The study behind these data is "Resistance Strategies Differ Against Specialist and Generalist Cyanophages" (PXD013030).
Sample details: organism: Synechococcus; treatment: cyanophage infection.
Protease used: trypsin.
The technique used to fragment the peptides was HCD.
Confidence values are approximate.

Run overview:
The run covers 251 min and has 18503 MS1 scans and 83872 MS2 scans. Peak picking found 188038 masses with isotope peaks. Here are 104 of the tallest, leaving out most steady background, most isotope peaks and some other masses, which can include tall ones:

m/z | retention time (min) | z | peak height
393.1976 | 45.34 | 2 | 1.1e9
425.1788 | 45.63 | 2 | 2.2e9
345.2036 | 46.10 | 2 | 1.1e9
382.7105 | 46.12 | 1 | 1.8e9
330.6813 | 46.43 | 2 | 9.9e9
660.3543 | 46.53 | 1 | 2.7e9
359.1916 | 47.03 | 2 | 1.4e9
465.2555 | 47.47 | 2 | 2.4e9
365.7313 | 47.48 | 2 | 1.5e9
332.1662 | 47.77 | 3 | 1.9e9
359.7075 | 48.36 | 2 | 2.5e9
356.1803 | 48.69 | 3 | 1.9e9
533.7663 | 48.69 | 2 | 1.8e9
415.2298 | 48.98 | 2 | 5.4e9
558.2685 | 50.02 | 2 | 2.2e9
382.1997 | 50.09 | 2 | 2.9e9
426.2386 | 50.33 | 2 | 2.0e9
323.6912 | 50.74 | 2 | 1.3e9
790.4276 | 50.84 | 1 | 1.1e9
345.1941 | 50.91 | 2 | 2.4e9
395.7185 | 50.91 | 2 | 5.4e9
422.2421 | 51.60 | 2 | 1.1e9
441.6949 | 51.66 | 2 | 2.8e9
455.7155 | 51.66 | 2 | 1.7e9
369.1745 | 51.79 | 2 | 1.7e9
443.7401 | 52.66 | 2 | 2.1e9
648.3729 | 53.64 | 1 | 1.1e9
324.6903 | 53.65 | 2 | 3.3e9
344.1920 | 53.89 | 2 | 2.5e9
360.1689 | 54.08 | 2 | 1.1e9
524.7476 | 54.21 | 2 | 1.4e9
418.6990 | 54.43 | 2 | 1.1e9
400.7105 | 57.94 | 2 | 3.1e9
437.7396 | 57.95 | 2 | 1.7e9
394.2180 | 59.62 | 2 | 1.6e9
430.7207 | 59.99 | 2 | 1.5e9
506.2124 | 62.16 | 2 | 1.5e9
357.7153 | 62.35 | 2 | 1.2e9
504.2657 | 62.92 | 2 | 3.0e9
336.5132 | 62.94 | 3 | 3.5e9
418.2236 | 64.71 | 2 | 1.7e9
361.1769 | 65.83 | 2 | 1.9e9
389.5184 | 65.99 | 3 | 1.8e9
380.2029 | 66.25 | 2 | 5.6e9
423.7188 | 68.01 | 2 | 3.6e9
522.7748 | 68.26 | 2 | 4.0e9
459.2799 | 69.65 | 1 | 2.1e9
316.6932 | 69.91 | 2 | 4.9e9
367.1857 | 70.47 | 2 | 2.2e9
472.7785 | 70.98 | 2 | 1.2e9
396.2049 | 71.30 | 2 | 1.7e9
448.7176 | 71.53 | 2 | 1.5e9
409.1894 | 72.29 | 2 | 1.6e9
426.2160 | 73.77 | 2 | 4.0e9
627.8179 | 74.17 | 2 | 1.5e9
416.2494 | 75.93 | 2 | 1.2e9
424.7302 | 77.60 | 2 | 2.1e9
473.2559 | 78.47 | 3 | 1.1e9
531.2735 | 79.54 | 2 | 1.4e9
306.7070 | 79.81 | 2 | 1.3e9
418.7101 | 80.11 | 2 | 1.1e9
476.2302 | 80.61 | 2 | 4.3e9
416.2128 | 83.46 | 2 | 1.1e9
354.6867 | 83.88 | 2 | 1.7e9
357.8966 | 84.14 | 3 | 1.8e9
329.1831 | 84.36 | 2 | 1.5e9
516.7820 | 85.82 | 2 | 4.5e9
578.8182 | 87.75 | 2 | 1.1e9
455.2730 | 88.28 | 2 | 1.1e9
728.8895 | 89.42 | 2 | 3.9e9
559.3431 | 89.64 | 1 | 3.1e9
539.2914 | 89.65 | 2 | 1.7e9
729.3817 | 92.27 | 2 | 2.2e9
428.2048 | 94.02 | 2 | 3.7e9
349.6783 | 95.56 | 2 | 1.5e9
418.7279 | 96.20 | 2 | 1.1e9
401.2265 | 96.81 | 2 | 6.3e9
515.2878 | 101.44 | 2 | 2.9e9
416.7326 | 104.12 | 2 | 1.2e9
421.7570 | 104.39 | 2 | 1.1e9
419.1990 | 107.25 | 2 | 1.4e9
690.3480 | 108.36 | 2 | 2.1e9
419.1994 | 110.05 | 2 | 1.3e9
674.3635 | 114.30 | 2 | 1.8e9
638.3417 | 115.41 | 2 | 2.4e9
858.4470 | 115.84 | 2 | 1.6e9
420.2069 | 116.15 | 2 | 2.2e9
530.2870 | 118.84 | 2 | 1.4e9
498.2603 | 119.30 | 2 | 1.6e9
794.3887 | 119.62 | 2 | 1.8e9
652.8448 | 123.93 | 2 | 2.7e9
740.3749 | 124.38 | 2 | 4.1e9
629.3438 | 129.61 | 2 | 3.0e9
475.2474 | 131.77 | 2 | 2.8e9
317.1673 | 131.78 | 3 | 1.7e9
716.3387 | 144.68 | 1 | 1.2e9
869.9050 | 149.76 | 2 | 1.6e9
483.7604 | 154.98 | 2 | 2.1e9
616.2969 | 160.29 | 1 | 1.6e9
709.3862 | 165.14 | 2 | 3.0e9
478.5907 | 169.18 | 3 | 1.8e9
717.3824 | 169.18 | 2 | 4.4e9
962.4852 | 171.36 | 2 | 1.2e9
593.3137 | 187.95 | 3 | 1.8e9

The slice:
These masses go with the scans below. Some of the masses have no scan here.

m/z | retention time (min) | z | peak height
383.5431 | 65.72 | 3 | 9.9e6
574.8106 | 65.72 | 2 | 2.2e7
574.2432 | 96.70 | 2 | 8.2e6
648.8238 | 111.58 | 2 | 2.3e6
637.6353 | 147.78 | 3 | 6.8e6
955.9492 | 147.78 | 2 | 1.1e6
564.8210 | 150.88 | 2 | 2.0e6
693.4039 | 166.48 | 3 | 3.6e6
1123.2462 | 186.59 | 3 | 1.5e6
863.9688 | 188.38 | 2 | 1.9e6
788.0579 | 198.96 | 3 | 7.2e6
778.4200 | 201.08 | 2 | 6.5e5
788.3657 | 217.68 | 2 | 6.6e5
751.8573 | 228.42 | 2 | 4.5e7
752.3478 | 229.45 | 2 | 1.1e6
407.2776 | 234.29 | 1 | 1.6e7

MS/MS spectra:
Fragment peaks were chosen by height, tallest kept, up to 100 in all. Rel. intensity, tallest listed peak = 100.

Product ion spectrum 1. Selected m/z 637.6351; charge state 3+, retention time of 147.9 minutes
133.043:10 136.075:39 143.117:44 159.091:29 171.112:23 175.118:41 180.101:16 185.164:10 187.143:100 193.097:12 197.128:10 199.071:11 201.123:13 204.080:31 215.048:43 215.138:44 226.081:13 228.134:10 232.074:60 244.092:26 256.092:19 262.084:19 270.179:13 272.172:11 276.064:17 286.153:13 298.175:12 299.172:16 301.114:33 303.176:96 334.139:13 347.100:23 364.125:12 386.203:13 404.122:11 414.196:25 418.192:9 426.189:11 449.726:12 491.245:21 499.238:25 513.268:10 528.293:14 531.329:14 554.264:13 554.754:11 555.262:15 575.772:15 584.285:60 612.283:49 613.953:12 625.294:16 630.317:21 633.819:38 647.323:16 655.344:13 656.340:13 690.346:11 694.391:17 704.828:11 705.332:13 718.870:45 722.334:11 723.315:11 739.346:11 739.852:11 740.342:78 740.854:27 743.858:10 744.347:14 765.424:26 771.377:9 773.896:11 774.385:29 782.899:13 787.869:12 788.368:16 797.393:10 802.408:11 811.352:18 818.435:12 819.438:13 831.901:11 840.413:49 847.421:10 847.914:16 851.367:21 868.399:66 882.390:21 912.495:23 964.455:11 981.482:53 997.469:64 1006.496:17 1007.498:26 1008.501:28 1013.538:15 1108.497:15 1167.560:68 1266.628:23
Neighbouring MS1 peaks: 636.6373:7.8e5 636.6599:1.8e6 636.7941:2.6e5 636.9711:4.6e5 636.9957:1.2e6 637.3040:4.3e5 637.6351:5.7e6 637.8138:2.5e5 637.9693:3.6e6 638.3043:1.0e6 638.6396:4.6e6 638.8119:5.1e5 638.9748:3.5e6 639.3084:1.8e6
Peak identities:
y1	175.118
y2	303.176
y4	555.262
y5	612.283
y6	740.342
y7	868.399
y8	981.482
y8^2	491.245
y9	1167.560
y9^2	584.285
y10	1266.628
y10^2	633.819
y12^2	718.870
y13^2	782.899
y14^2	840.413
y15^3	613.953
b2	232.074
b3	347.100
y2-NH3	286.153
y6-H2O	722.334
y6-NH3	723.315
y7-NH3	851.367
y7-NH3^2	426.189
y8-NH3	964.455
y9-NH3^2	575.772
y13-H2O^2	773.896
y13-NH3^2	774.385
y14-NH3^2	831.901
a2	204.080
int(GL-CO)	143.117
int(GL)	171.112
int(DQ)	244.092
int(GLV)	270.179
int(C(+57.02)D)	276.064
int(QGL)	299.172
int(DQG)	301.114
int(C(+57.02)DQ)	404.122
int(DQGL)	414.196
immonium C(cam)	133.043
immonium W	159.091
Call: AC(+57.02)DQGLVWLQQGHDQR, near certain, 99%

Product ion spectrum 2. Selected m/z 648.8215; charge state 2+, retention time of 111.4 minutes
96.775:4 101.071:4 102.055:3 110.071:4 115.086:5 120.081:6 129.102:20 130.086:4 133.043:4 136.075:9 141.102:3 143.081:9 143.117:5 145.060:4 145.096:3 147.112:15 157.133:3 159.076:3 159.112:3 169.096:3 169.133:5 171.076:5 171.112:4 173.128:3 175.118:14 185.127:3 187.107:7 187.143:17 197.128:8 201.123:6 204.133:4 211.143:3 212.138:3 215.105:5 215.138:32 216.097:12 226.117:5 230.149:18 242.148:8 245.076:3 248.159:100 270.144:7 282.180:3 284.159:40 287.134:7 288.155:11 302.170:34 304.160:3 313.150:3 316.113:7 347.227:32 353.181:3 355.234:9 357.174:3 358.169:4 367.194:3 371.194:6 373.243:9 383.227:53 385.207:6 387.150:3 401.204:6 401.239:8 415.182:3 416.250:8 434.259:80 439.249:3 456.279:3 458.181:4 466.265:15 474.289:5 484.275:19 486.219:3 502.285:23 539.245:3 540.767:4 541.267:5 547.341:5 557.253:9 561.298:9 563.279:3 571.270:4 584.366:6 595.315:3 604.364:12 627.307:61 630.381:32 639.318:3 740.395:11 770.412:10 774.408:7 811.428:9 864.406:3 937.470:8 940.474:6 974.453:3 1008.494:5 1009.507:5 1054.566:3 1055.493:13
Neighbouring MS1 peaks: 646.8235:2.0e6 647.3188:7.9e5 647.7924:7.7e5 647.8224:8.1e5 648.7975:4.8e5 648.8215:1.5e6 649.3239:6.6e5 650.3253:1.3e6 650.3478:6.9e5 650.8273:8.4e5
Peak identities:
y1	175.118
y2	304.160
y5	627.307
y6	740.395
y7	811.428
y8	940.474
y9	1055.493
b2	143.081
b3	242.148
b4	357.174
b5	486.219
b6	557.253
y2-NH3	287.134
b6-H2O	539.245
a2	115.086
immonium E	102.055
Call: AAVDEAIPEPER, near certain, 99%

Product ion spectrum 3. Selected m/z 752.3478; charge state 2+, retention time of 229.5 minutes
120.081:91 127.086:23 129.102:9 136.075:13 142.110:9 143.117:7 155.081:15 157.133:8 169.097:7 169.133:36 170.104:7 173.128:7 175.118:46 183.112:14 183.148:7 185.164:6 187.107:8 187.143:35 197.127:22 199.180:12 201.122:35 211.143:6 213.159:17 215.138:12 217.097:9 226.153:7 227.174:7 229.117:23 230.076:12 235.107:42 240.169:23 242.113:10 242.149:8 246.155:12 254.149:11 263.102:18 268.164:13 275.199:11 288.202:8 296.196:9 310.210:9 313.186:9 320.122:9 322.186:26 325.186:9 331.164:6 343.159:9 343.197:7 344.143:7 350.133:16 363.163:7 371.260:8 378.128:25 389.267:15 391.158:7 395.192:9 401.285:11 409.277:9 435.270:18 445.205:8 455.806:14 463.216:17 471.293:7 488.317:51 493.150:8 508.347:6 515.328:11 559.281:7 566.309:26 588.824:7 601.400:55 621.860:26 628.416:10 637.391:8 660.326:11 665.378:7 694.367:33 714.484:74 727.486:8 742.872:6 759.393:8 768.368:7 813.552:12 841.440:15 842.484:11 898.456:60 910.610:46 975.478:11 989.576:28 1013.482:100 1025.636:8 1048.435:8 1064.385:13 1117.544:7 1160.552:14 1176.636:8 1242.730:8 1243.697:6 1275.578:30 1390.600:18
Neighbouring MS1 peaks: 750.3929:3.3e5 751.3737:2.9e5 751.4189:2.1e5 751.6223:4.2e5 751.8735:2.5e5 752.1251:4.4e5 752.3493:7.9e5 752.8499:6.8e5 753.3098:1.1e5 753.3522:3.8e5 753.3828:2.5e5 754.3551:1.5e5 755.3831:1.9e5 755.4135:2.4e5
Peak identities:
y1	175.118
y2	322.186
y3	435.270
y4	566.309
y5	694.367
y6	841.440
y7	898.456
y8	1013.482
y9	1160.552
y10	1275.578
y11	1390.600
b2	229.117
b3	344.143
a2	201.122
int(FDG)	320.122
int(DN(+0.98)F)	378.128
int(DN(+0.98)FD)	493.150
immonium F	120.081
Call: LDN(+0.98)FDGFQMLFR, near certain, 99%

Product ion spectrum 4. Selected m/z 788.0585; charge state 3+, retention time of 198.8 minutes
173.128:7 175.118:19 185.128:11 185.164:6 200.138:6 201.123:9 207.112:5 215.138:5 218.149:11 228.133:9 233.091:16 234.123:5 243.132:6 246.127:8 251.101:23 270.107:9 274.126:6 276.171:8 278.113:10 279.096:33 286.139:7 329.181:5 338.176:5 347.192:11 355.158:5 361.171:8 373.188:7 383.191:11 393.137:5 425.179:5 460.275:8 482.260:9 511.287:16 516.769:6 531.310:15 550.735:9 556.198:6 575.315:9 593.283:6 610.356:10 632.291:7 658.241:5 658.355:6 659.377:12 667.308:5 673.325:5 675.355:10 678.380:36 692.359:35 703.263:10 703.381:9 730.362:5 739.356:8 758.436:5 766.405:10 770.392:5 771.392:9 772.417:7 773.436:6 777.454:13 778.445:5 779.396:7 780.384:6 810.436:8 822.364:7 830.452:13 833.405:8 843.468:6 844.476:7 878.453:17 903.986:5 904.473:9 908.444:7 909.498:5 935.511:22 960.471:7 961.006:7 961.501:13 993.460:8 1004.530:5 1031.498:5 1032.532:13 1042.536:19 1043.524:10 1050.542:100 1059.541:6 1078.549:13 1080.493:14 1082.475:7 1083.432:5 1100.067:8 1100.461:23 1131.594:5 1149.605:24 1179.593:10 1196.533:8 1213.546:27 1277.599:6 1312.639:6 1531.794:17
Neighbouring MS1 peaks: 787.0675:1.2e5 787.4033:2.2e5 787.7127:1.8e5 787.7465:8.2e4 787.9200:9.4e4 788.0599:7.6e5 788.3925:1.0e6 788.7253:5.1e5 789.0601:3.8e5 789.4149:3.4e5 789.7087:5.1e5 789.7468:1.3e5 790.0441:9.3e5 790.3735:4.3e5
Peak identities:
y2	218.149
y3	347.192
y4	460.275
y5	531.310
y6	678.380
y7	777.454
y9	935.511
y10	1050.542
y11	1149.605
y11^2	575.315
y15	1531.794
y15^2	766.405
y16^2	830.452
y17^2	903.986
y18^2	961.006
y19^2	1042.536
y20^2	1100.067
b2	279.096
b4	556.198
b5	703.263
b9	1100.461
b9^2	550.735
b10	1213.546
b11	1312.639
y2-H2O	200.138
y2-NH3	201.123
y3-H2O	329.181
y10-H2O	1032.532
y10-H2O^2	516.769
y11-H2O	1131.594
b9-H2O	1082.475
b9-NH3	1083.432
b10-NH3	1196.533
a2	251.101
int(AL)	185.128
int(LE-CO)	215.138
int(LE)	243.132
int(PGD)	270.107
int(FK)	276.171
int(YN)	278.113
int(GDI)	286.139
int(PGDI)	383.191
int(DYN)	393.137
int(YNF)	425.179
int(PGDIV)	482.260
y18^2 iso1	961.501
Call: YDYNFKPGDIVN(+0.98)GTVFALEAK, near certain, 99%

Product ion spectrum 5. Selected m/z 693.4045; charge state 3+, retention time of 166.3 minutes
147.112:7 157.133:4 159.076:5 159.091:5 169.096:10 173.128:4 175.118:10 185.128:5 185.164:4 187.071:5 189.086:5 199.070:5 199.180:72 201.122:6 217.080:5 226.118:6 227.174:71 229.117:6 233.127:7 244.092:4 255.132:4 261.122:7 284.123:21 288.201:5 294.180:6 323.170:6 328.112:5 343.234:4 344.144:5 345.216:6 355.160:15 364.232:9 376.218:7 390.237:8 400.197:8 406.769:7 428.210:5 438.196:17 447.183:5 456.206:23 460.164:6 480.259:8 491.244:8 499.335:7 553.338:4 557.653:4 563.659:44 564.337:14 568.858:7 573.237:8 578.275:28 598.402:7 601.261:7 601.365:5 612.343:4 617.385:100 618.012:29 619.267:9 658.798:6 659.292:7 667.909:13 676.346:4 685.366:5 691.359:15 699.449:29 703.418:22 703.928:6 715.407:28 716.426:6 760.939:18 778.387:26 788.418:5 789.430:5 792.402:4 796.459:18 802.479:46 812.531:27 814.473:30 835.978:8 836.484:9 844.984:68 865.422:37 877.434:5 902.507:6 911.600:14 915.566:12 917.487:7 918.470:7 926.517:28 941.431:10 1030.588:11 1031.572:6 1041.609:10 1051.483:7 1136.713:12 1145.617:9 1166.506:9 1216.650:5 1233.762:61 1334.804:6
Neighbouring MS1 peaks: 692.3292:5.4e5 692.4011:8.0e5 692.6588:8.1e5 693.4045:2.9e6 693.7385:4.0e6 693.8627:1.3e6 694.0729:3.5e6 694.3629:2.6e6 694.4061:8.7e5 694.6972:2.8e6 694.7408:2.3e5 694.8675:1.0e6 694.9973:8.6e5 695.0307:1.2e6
Peak identities:
y1	147.112
y3	343.234
y4	499.335
y5	598.402
y6	699.449
y7	812.531
y7^2	406.769
y8	911.600
y10	1136.713
y10^2	568.858
y11	1233.762
y11^2	617.385
y12	1334.804
y12^2	667.909
y14^2	760.939
y15^2	796.459
y16^2	844.984
y16^3	563.659
y17^2	926.517
y17^3	618.012
b2	227.174
b3	390.237
y16-H2O^2	835.978
a2	199.180
int(AD-CO)	159.076
int(PA)	169.096
int(TV-CO)	173.128
int(AD)	187.071
int(TV)	201.122
int(PQ)	226.118
int(YP-CO)	233.127
int(YP)	261.122
int(PAD)	284.123
int(PPQ)	323.170
int(PADA)	355.160
int(YPAD)	447.183
int(PADAT)	456.206
y16-H2O^2 iso1	836.484
Call: LIYPADATPPQVLTVRPVK, near certain, 99%
Further peaks fit a co-eluting peptide: LLHPELVIDDASSLSDTQK (3+), giving b3 364.232, y3 376.218, y4 491.244, y5 578.275, y6 691.359, y7 778.387, b7 802.479, y8 865.422, b8 915.566, b9 1030.588, y10 1051.483, b10 1145.617, y11 1166.506, b11 1216.650

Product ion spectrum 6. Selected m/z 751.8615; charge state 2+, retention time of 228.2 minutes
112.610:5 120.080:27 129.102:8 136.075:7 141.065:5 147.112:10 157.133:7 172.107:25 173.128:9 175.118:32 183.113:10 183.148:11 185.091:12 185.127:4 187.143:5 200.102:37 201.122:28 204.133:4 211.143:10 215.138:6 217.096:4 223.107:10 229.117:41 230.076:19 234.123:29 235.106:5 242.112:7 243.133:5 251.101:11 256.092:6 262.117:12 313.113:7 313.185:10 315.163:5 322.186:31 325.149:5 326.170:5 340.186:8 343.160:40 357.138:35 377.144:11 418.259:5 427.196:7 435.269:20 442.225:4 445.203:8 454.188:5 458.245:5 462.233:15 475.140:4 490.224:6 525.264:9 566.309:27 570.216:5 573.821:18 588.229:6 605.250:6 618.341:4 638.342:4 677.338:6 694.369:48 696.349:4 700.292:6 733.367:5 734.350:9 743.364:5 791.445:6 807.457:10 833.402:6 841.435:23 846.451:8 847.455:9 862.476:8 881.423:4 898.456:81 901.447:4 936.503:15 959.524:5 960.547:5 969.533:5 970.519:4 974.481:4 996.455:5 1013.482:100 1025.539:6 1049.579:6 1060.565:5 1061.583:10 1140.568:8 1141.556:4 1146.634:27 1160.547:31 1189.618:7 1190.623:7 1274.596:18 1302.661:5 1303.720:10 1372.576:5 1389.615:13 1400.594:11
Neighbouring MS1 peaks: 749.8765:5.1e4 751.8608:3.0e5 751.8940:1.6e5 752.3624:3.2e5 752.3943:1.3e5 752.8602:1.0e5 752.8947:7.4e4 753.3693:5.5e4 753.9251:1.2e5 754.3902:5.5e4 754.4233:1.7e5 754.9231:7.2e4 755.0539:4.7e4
Compared with scan 3, this peptide measures about 0.97 Da lighter. Recurring here: scan 3's y2, y3, y4, y5, y6, y7, y8 and y9. Moved by the same mass: scan 3's y10 to 1274.596, y11 to 1389.615.
Peak identities:
y1	175.118
y2	322.186
y3	435.269
y4	566.309
y5	694.369
y6	841.435
y7	898.456
y8	1013.482
y9	1160.547
y10	1274.596
y11	1389.615
b2	229.117
b3	343.160
b4	490.224
b5	605.250
y5-NH3	677.338
y7-NH3	881.423
y8-NH3	996.455
b3-H2O	325.149
b5-NH3	588.229
a2	201.122
a3	315.163
a4	462.233
int(DN)	230.076
int(NF-CO)	234.123
int(NF)	262.117
int(DNF)	377.144
immonium F	120.080
Call: LDNFDGFQMLFR, very likely, 90%

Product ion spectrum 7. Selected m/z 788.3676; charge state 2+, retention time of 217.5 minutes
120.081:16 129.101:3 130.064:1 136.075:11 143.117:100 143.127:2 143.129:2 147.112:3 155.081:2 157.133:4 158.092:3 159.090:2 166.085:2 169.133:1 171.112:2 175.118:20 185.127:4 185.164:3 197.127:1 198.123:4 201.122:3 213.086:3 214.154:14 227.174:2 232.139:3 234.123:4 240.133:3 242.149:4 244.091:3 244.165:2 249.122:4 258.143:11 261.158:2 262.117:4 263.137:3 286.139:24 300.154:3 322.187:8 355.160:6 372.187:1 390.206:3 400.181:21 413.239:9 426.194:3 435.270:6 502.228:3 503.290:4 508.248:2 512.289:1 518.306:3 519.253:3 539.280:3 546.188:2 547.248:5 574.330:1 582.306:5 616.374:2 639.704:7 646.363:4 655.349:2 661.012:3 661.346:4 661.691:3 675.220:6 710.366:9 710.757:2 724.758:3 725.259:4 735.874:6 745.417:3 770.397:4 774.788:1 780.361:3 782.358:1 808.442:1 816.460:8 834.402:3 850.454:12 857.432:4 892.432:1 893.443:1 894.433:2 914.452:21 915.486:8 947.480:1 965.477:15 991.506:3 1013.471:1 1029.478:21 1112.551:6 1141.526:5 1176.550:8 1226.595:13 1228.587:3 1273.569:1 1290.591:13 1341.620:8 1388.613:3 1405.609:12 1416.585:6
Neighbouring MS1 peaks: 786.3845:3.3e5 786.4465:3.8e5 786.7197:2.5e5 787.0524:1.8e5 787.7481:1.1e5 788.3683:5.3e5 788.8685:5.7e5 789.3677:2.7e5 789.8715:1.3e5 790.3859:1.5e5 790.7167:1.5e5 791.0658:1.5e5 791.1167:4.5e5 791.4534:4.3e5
Compared with scan 6, the neutral mass is about 73.01 Da heavier. The peaks in common include that scan's y1, y2 and y3. Shifted by that mass: scan 6's y6 to 914.452 (y7 here).
Peak identities:
y1	175.118
y2	322.187
y3	435.270
y4	582.306
y5	710.366
y6	857.432
y7	914.452
y8	1029.478
y9	1176.550
y10	1290.591
y11	1405.609
b1	171.112
b2	286.139
b3	400.181
b4	547.248
y1-NH3	158.092
y4-CH4SO	518.306
y5-CH4SO	646.363
y7-CH4SO	850.454
y8-CH4SO	965.477
y9-CH4SO	1112.551
y10-CH4SO	1226.595
y10-NH3	1273.569
y11-CH4SO	1341.620
a1	143.117
a2	258.143
a3	372.187
a4	519.253
int(NF-CO)	234.123
int(LF)	261.158
int(NF)	262.117
immonium F	120.081
Call: (+57.02)-LDNFDGFQM(+15.99)LFR, very likely, 85%; else something unlisted, long shot, 15%

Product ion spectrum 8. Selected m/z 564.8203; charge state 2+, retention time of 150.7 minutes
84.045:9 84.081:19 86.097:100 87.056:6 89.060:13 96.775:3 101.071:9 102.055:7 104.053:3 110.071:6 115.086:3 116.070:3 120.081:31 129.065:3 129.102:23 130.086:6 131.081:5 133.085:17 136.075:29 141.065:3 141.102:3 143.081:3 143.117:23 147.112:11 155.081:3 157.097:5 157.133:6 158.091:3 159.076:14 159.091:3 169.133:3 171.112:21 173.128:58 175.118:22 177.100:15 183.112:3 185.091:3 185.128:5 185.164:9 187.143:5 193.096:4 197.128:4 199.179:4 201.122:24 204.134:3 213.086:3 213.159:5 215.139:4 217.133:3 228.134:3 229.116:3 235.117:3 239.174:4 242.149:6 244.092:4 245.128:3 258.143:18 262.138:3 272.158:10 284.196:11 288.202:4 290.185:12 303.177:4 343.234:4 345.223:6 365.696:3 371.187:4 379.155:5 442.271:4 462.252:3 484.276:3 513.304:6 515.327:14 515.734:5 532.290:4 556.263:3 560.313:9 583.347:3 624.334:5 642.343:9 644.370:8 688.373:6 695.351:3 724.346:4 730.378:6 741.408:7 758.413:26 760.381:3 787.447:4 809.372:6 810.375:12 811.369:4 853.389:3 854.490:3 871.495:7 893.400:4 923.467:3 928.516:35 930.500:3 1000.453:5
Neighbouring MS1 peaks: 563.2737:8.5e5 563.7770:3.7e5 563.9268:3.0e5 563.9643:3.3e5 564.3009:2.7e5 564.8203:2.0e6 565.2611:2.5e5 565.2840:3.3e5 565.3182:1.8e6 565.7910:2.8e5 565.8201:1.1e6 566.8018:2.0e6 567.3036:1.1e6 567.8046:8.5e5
Peak identities:
y1	175.118
y2	288.202
y3	345.223
y5	515.327
y6	644.370
y7	758.413
y8	871.495
y9	928.516
b2	201.122
b3	258.143
y1-NH3	158.091
b2-H2O	183.112
a2	173.128
int(GLG)	228.134
int(LGL)	284.196
immonium E-H2O	84.045
immonium L/I	86.097
immonium N	87.056
immonium E	102.055
Call: SLGLNEGLGLR, near certain, 99%

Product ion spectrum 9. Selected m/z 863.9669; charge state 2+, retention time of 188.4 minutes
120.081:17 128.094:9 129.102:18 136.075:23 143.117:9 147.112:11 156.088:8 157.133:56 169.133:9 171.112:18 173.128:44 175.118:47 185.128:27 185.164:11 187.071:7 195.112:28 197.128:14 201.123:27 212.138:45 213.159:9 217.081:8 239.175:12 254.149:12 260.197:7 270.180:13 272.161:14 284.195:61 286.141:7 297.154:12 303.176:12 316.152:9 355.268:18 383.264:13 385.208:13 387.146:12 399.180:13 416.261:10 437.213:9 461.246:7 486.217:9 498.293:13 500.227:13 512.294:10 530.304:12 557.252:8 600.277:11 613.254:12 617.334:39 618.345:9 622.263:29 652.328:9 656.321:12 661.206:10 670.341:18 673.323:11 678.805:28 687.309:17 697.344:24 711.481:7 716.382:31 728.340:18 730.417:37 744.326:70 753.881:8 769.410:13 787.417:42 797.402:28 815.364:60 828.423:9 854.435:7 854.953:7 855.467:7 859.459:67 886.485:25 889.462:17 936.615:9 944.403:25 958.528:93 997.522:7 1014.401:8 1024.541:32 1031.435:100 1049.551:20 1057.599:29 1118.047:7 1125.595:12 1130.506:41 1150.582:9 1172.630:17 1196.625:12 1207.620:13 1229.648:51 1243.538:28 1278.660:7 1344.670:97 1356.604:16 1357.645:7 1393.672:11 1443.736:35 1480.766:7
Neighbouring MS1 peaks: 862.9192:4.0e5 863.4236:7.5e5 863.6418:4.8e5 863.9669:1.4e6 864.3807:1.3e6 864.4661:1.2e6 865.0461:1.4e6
Peak identities:
y1	175.118
y2	303.176
y3	416.261
y4	530.304
y5	617.334
y6	730.417
y7	859.459
y8	958.528
y9	1057.599
y10	1172.630
y11	1229.648
y12	1344.670
y13	1443.736
b2	171.112
b3	284.195
b4	383.264
b5	498.293
b7	670.341
b8	769.410
b10	997.522
y4-H2O	512.294
b7-H2O	652.328
a2	143.117
a4	355.268
p-H2O^2	854.953
int(GIV)	270.180
int(GIVD)	385.208
Call: IGIVDGDVVELSNLQR, near certain, 99%

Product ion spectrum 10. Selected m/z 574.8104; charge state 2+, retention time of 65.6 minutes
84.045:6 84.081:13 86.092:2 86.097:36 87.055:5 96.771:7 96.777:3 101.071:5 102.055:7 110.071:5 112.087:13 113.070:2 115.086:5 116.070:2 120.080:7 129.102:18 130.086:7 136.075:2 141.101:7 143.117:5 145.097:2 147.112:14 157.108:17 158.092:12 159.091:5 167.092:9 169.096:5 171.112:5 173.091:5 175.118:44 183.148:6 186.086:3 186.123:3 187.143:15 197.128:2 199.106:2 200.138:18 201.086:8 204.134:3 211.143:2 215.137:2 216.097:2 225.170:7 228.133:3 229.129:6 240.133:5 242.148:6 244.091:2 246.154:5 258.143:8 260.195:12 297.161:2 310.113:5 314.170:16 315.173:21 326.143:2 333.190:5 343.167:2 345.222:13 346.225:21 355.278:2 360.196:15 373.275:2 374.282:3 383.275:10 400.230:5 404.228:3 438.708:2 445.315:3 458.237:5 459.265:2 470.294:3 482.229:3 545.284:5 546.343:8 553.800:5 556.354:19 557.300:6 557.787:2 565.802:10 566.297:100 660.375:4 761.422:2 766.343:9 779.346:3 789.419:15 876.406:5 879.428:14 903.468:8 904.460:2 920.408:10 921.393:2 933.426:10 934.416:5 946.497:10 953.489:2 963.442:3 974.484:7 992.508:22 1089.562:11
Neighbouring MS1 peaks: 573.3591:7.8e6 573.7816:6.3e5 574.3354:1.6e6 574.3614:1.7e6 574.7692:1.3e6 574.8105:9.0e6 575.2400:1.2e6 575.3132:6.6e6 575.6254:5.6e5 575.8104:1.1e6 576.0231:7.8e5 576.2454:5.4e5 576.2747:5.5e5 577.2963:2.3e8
Peak identities:
y1	175.118
y2	246.154
y3	360.196
y6	766.343
y7	879.428
y8	992.508
b3	383.275
b4	546.343
b5	660.375
b6	789.419
b7	903.468
y1-H2O	157.108
y1-NH3	158.092
y2-NH3	229.129
y3-NH3	343.167
a3	355.278
a6	761.422
p-H2O^2	565.802
p-NH3^2	566.297
immonium E-H2O	84.045
immonium L/I	86.097
immonium N	87.055
immonium E	102.055
immonium R-NH3	112.087
immonium Y	136.075
Call: RIIYNENAR, near certain, 99%

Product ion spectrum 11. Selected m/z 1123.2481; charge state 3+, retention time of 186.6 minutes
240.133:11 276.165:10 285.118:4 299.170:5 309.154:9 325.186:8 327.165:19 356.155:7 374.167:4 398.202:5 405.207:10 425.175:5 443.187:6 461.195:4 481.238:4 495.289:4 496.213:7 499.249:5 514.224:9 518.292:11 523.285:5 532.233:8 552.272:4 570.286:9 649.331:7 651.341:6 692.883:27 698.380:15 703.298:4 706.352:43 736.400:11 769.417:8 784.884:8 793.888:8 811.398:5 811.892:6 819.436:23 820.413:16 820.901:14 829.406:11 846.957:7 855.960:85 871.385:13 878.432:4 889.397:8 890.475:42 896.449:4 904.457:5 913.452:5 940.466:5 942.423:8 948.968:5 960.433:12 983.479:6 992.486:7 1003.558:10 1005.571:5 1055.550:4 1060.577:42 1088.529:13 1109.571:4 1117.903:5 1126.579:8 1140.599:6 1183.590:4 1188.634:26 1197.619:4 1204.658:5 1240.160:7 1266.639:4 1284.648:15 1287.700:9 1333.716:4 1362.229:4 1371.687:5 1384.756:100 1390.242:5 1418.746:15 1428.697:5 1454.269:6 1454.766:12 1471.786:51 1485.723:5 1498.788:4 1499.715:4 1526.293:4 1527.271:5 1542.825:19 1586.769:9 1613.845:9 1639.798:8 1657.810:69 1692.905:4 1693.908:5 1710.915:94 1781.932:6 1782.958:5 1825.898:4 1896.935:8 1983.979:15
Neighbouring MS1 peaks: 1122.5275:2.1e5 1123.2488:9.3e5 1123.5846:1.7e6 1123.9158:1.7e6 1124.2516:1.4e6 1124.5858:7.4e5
Peak identities:
y2	276.165
y3	405.207
y4	518.292
y5	649.331
y6	706.352
y7	819.436
y8	890.475
y9	1003.558
y10	1060.577
y11	1188.634
y12	1287.700
y13	1384.756
y13^2	692.883
y14	1471.786
y14^2	736.400
y15	1542.825
y17	1710.915
y17^2	855.960
y23^2	1140.599
y24^2	1204.658
y25^2	1240.160
y29^2	1390.242
y30^2	1418.746
y31^2	1454.269
y33^2	1526.293
b5	374.167
b6	461.195
b7	532.233
b10	703.298
b12	889.397
b13	960.433
b14	1088.529
b16	1284.648
b17	1371.687
b18	1485.723
b19	1586.769
b19^2	793.888
b20	1657.810
b20^2	829.406
b22	1825.898
b22^2	913.452
b23	1896.935
b23^2	948.968
b24	1983.979
b24^2	992.486
y14-NH3	1454.766
y17-H2O	1692.905
y17-H2O^2	846.957
b5-H2O	356.155
b6-H2O	443.187
b7-H2O	514.224
b12-H2O	871.385
b13-H2O	942.423
b16-H2O	1266.639
b19-H2O^2	784.884
b20-H2O	1639.798
b20-NH3^2	820.901
b24-H2O^2	983.479
int(APA)	240.133
int(QGI)	299.170
int(PVQ)	325.186
int(PAAS)	327.165
int(PVSN)	398.202
int(PVQGI)	495.289
int(PVSNT)	499.249
int(PAASPV)	523.285
int(PVSNTA)	570.286
y17-H2O iso1	1693.908
Call: SAASGSAGGGSVAKPVSNTAPAASPVQGIALGMIETR, near certain, 99%

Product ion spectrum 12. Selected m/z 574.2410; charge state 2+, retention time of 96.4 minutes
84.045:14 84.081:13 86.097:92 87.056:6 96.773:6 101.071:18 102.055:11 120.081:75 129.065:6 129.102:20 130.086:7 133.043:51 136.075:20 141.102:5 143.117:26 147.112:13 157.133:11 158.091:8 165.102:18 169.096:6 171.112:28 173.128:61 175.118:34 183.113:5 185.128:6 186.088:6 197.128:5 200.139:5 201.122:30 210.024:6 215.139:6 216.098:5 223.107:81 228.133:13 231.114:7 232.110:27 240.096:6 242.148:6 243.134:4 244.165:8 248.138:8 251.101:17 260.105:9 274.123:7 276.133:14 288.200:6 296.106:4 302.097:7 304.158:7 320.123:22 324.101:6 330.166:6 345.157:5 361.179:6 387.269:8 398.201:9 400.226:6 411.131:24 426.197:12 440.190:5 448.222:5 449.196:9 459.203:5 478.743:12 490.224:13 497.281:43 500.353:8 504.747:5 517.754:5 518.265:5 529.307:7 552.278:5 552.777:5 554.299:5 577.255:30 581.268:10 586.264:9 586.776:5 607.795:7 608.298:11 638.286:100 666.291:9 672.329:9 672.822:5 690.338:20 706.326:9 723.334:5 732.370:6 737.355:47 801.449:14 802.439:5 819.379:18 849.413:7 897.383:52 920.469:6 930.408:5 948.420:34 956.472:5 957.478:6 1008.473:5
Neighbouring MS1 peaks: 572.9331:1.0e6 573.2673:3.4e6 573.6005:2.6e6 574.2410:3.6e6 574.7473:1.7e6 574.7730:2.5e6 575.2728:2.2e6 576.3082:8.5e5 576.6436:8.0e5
Peak identities:
y1	175.118
y2	304.158
y3	361.179
y5	581.268
y6	638.286
y7	737.355
y8	897.383
y8^2	449.196
b2	251.101
b3	411.131
y1-NH3	158.091
y8-H2O^2	440.190
a2	223.107
immonium E-H2O	84.045
immonium E	102.055
immonium C(cam)	133.043
immonium Y	136.075
Call: SYC(+57.02)VGGYGER, very likely, 90%
Further peaks fit a co-eluting peptide: SIEELSGEER (2+), giving b2 201.122, b3 330.166, b4 459.203, y4 490.224, y5 577.255, y6 690.338, y7 819.379, y8 948.420

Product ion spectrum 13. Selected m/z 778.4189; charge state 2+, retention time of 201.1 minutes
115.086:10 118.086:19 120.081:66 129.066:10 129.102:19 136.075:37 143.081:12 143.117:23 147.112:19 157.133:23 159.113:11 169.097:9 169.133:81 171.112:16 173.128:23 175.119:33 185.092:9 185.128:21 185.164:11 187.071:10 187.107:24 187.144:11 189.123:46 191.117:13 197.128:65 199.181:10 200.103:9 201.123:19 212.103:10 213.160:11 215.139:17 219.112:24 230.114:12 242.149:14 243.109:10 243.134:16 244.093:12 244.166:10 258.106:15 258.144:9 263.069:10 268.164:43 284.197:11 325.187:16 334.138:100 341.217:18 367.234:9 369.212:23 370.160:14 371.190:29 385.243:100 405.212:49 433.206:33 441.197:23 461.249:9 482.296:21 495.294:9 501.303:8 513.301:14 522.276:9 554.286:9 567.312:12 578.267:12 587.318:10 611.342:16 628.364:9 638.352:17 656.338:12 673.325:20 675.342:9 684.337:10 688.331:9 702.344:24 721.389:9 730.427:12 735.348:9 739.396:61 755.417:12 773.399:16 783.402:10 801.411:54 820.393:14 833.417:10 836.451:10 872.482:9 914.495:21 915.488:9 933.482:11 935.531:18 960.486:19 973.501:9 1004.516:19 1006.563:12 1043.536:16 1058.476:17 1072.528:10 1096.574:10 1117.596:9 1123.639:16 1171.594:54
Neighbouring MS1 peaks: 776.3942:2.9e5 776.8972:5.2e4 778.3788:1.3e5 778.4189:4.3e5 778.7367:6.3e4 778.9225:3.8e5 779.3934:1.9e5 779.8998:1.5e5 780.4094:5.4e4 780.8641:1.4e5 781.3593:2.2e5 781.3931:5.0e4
Peak identities:
y1	118.086
y2	189.123
y4	385.243
y5	513.301
y11	1123.639
b2	219.112
b3	334.138
b4	433.206
b7	688.331
b8	801.411
b9	914.495
b10	1043.536
b11	1171.594
y2-H2O	171.112
y4-H2O	367.234
b8-H2O	783.402
a2	191.117
a4	405.212
int(PVA)	268.164
int(GII)	284.197
int(QPV)	325.187
int(PTGI)	369.212
int(IEQ)	371.190
int(PTGII)	482.296
int(PTGIIE)	611.342
immonium F	120.081
Call: FADVPTGIIEQPVAV, near certain, 99%

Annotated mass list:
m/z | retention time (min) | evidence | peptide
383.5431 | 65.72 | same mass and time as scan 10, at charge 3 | RIIYNENAR
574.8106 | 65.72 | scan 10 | RIIYNENAR
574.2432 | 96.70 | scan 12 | SYC(+57.02)VGGYGER
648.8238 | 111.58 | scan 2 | AAVDEAIPEPER
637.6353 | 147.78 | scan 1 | AC(+57.02)DQGLVWLQQGHDQR
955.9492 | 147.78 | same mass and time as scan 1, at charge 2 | AC(+57.02)DQGLVWLQQGHDQR
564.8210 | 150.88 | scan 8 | SLGLNEGLGLR
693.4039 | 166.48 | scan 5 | LIYPADATPPQVLTVRPVK
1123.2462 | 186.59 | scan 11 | SAASGSAGGGSVAKPVSNTAPAASPVQGIALGMIETR
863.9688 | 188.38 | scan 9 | IGIVDGDVVELSNLQR
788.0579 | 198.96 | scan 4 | YDYNFKPGDIVN(+0.98)GTVFALEAK
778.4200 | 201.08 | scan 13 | FADVPTGIIEQPVAV
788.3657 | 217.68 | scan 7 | (+57.02)-LDNFDGFQM(+15.99)LFR
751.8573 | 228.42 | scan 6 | LDNFDGFQMLFR
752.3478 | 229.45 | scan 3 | LDN(+0.98)FDGFQMLFR
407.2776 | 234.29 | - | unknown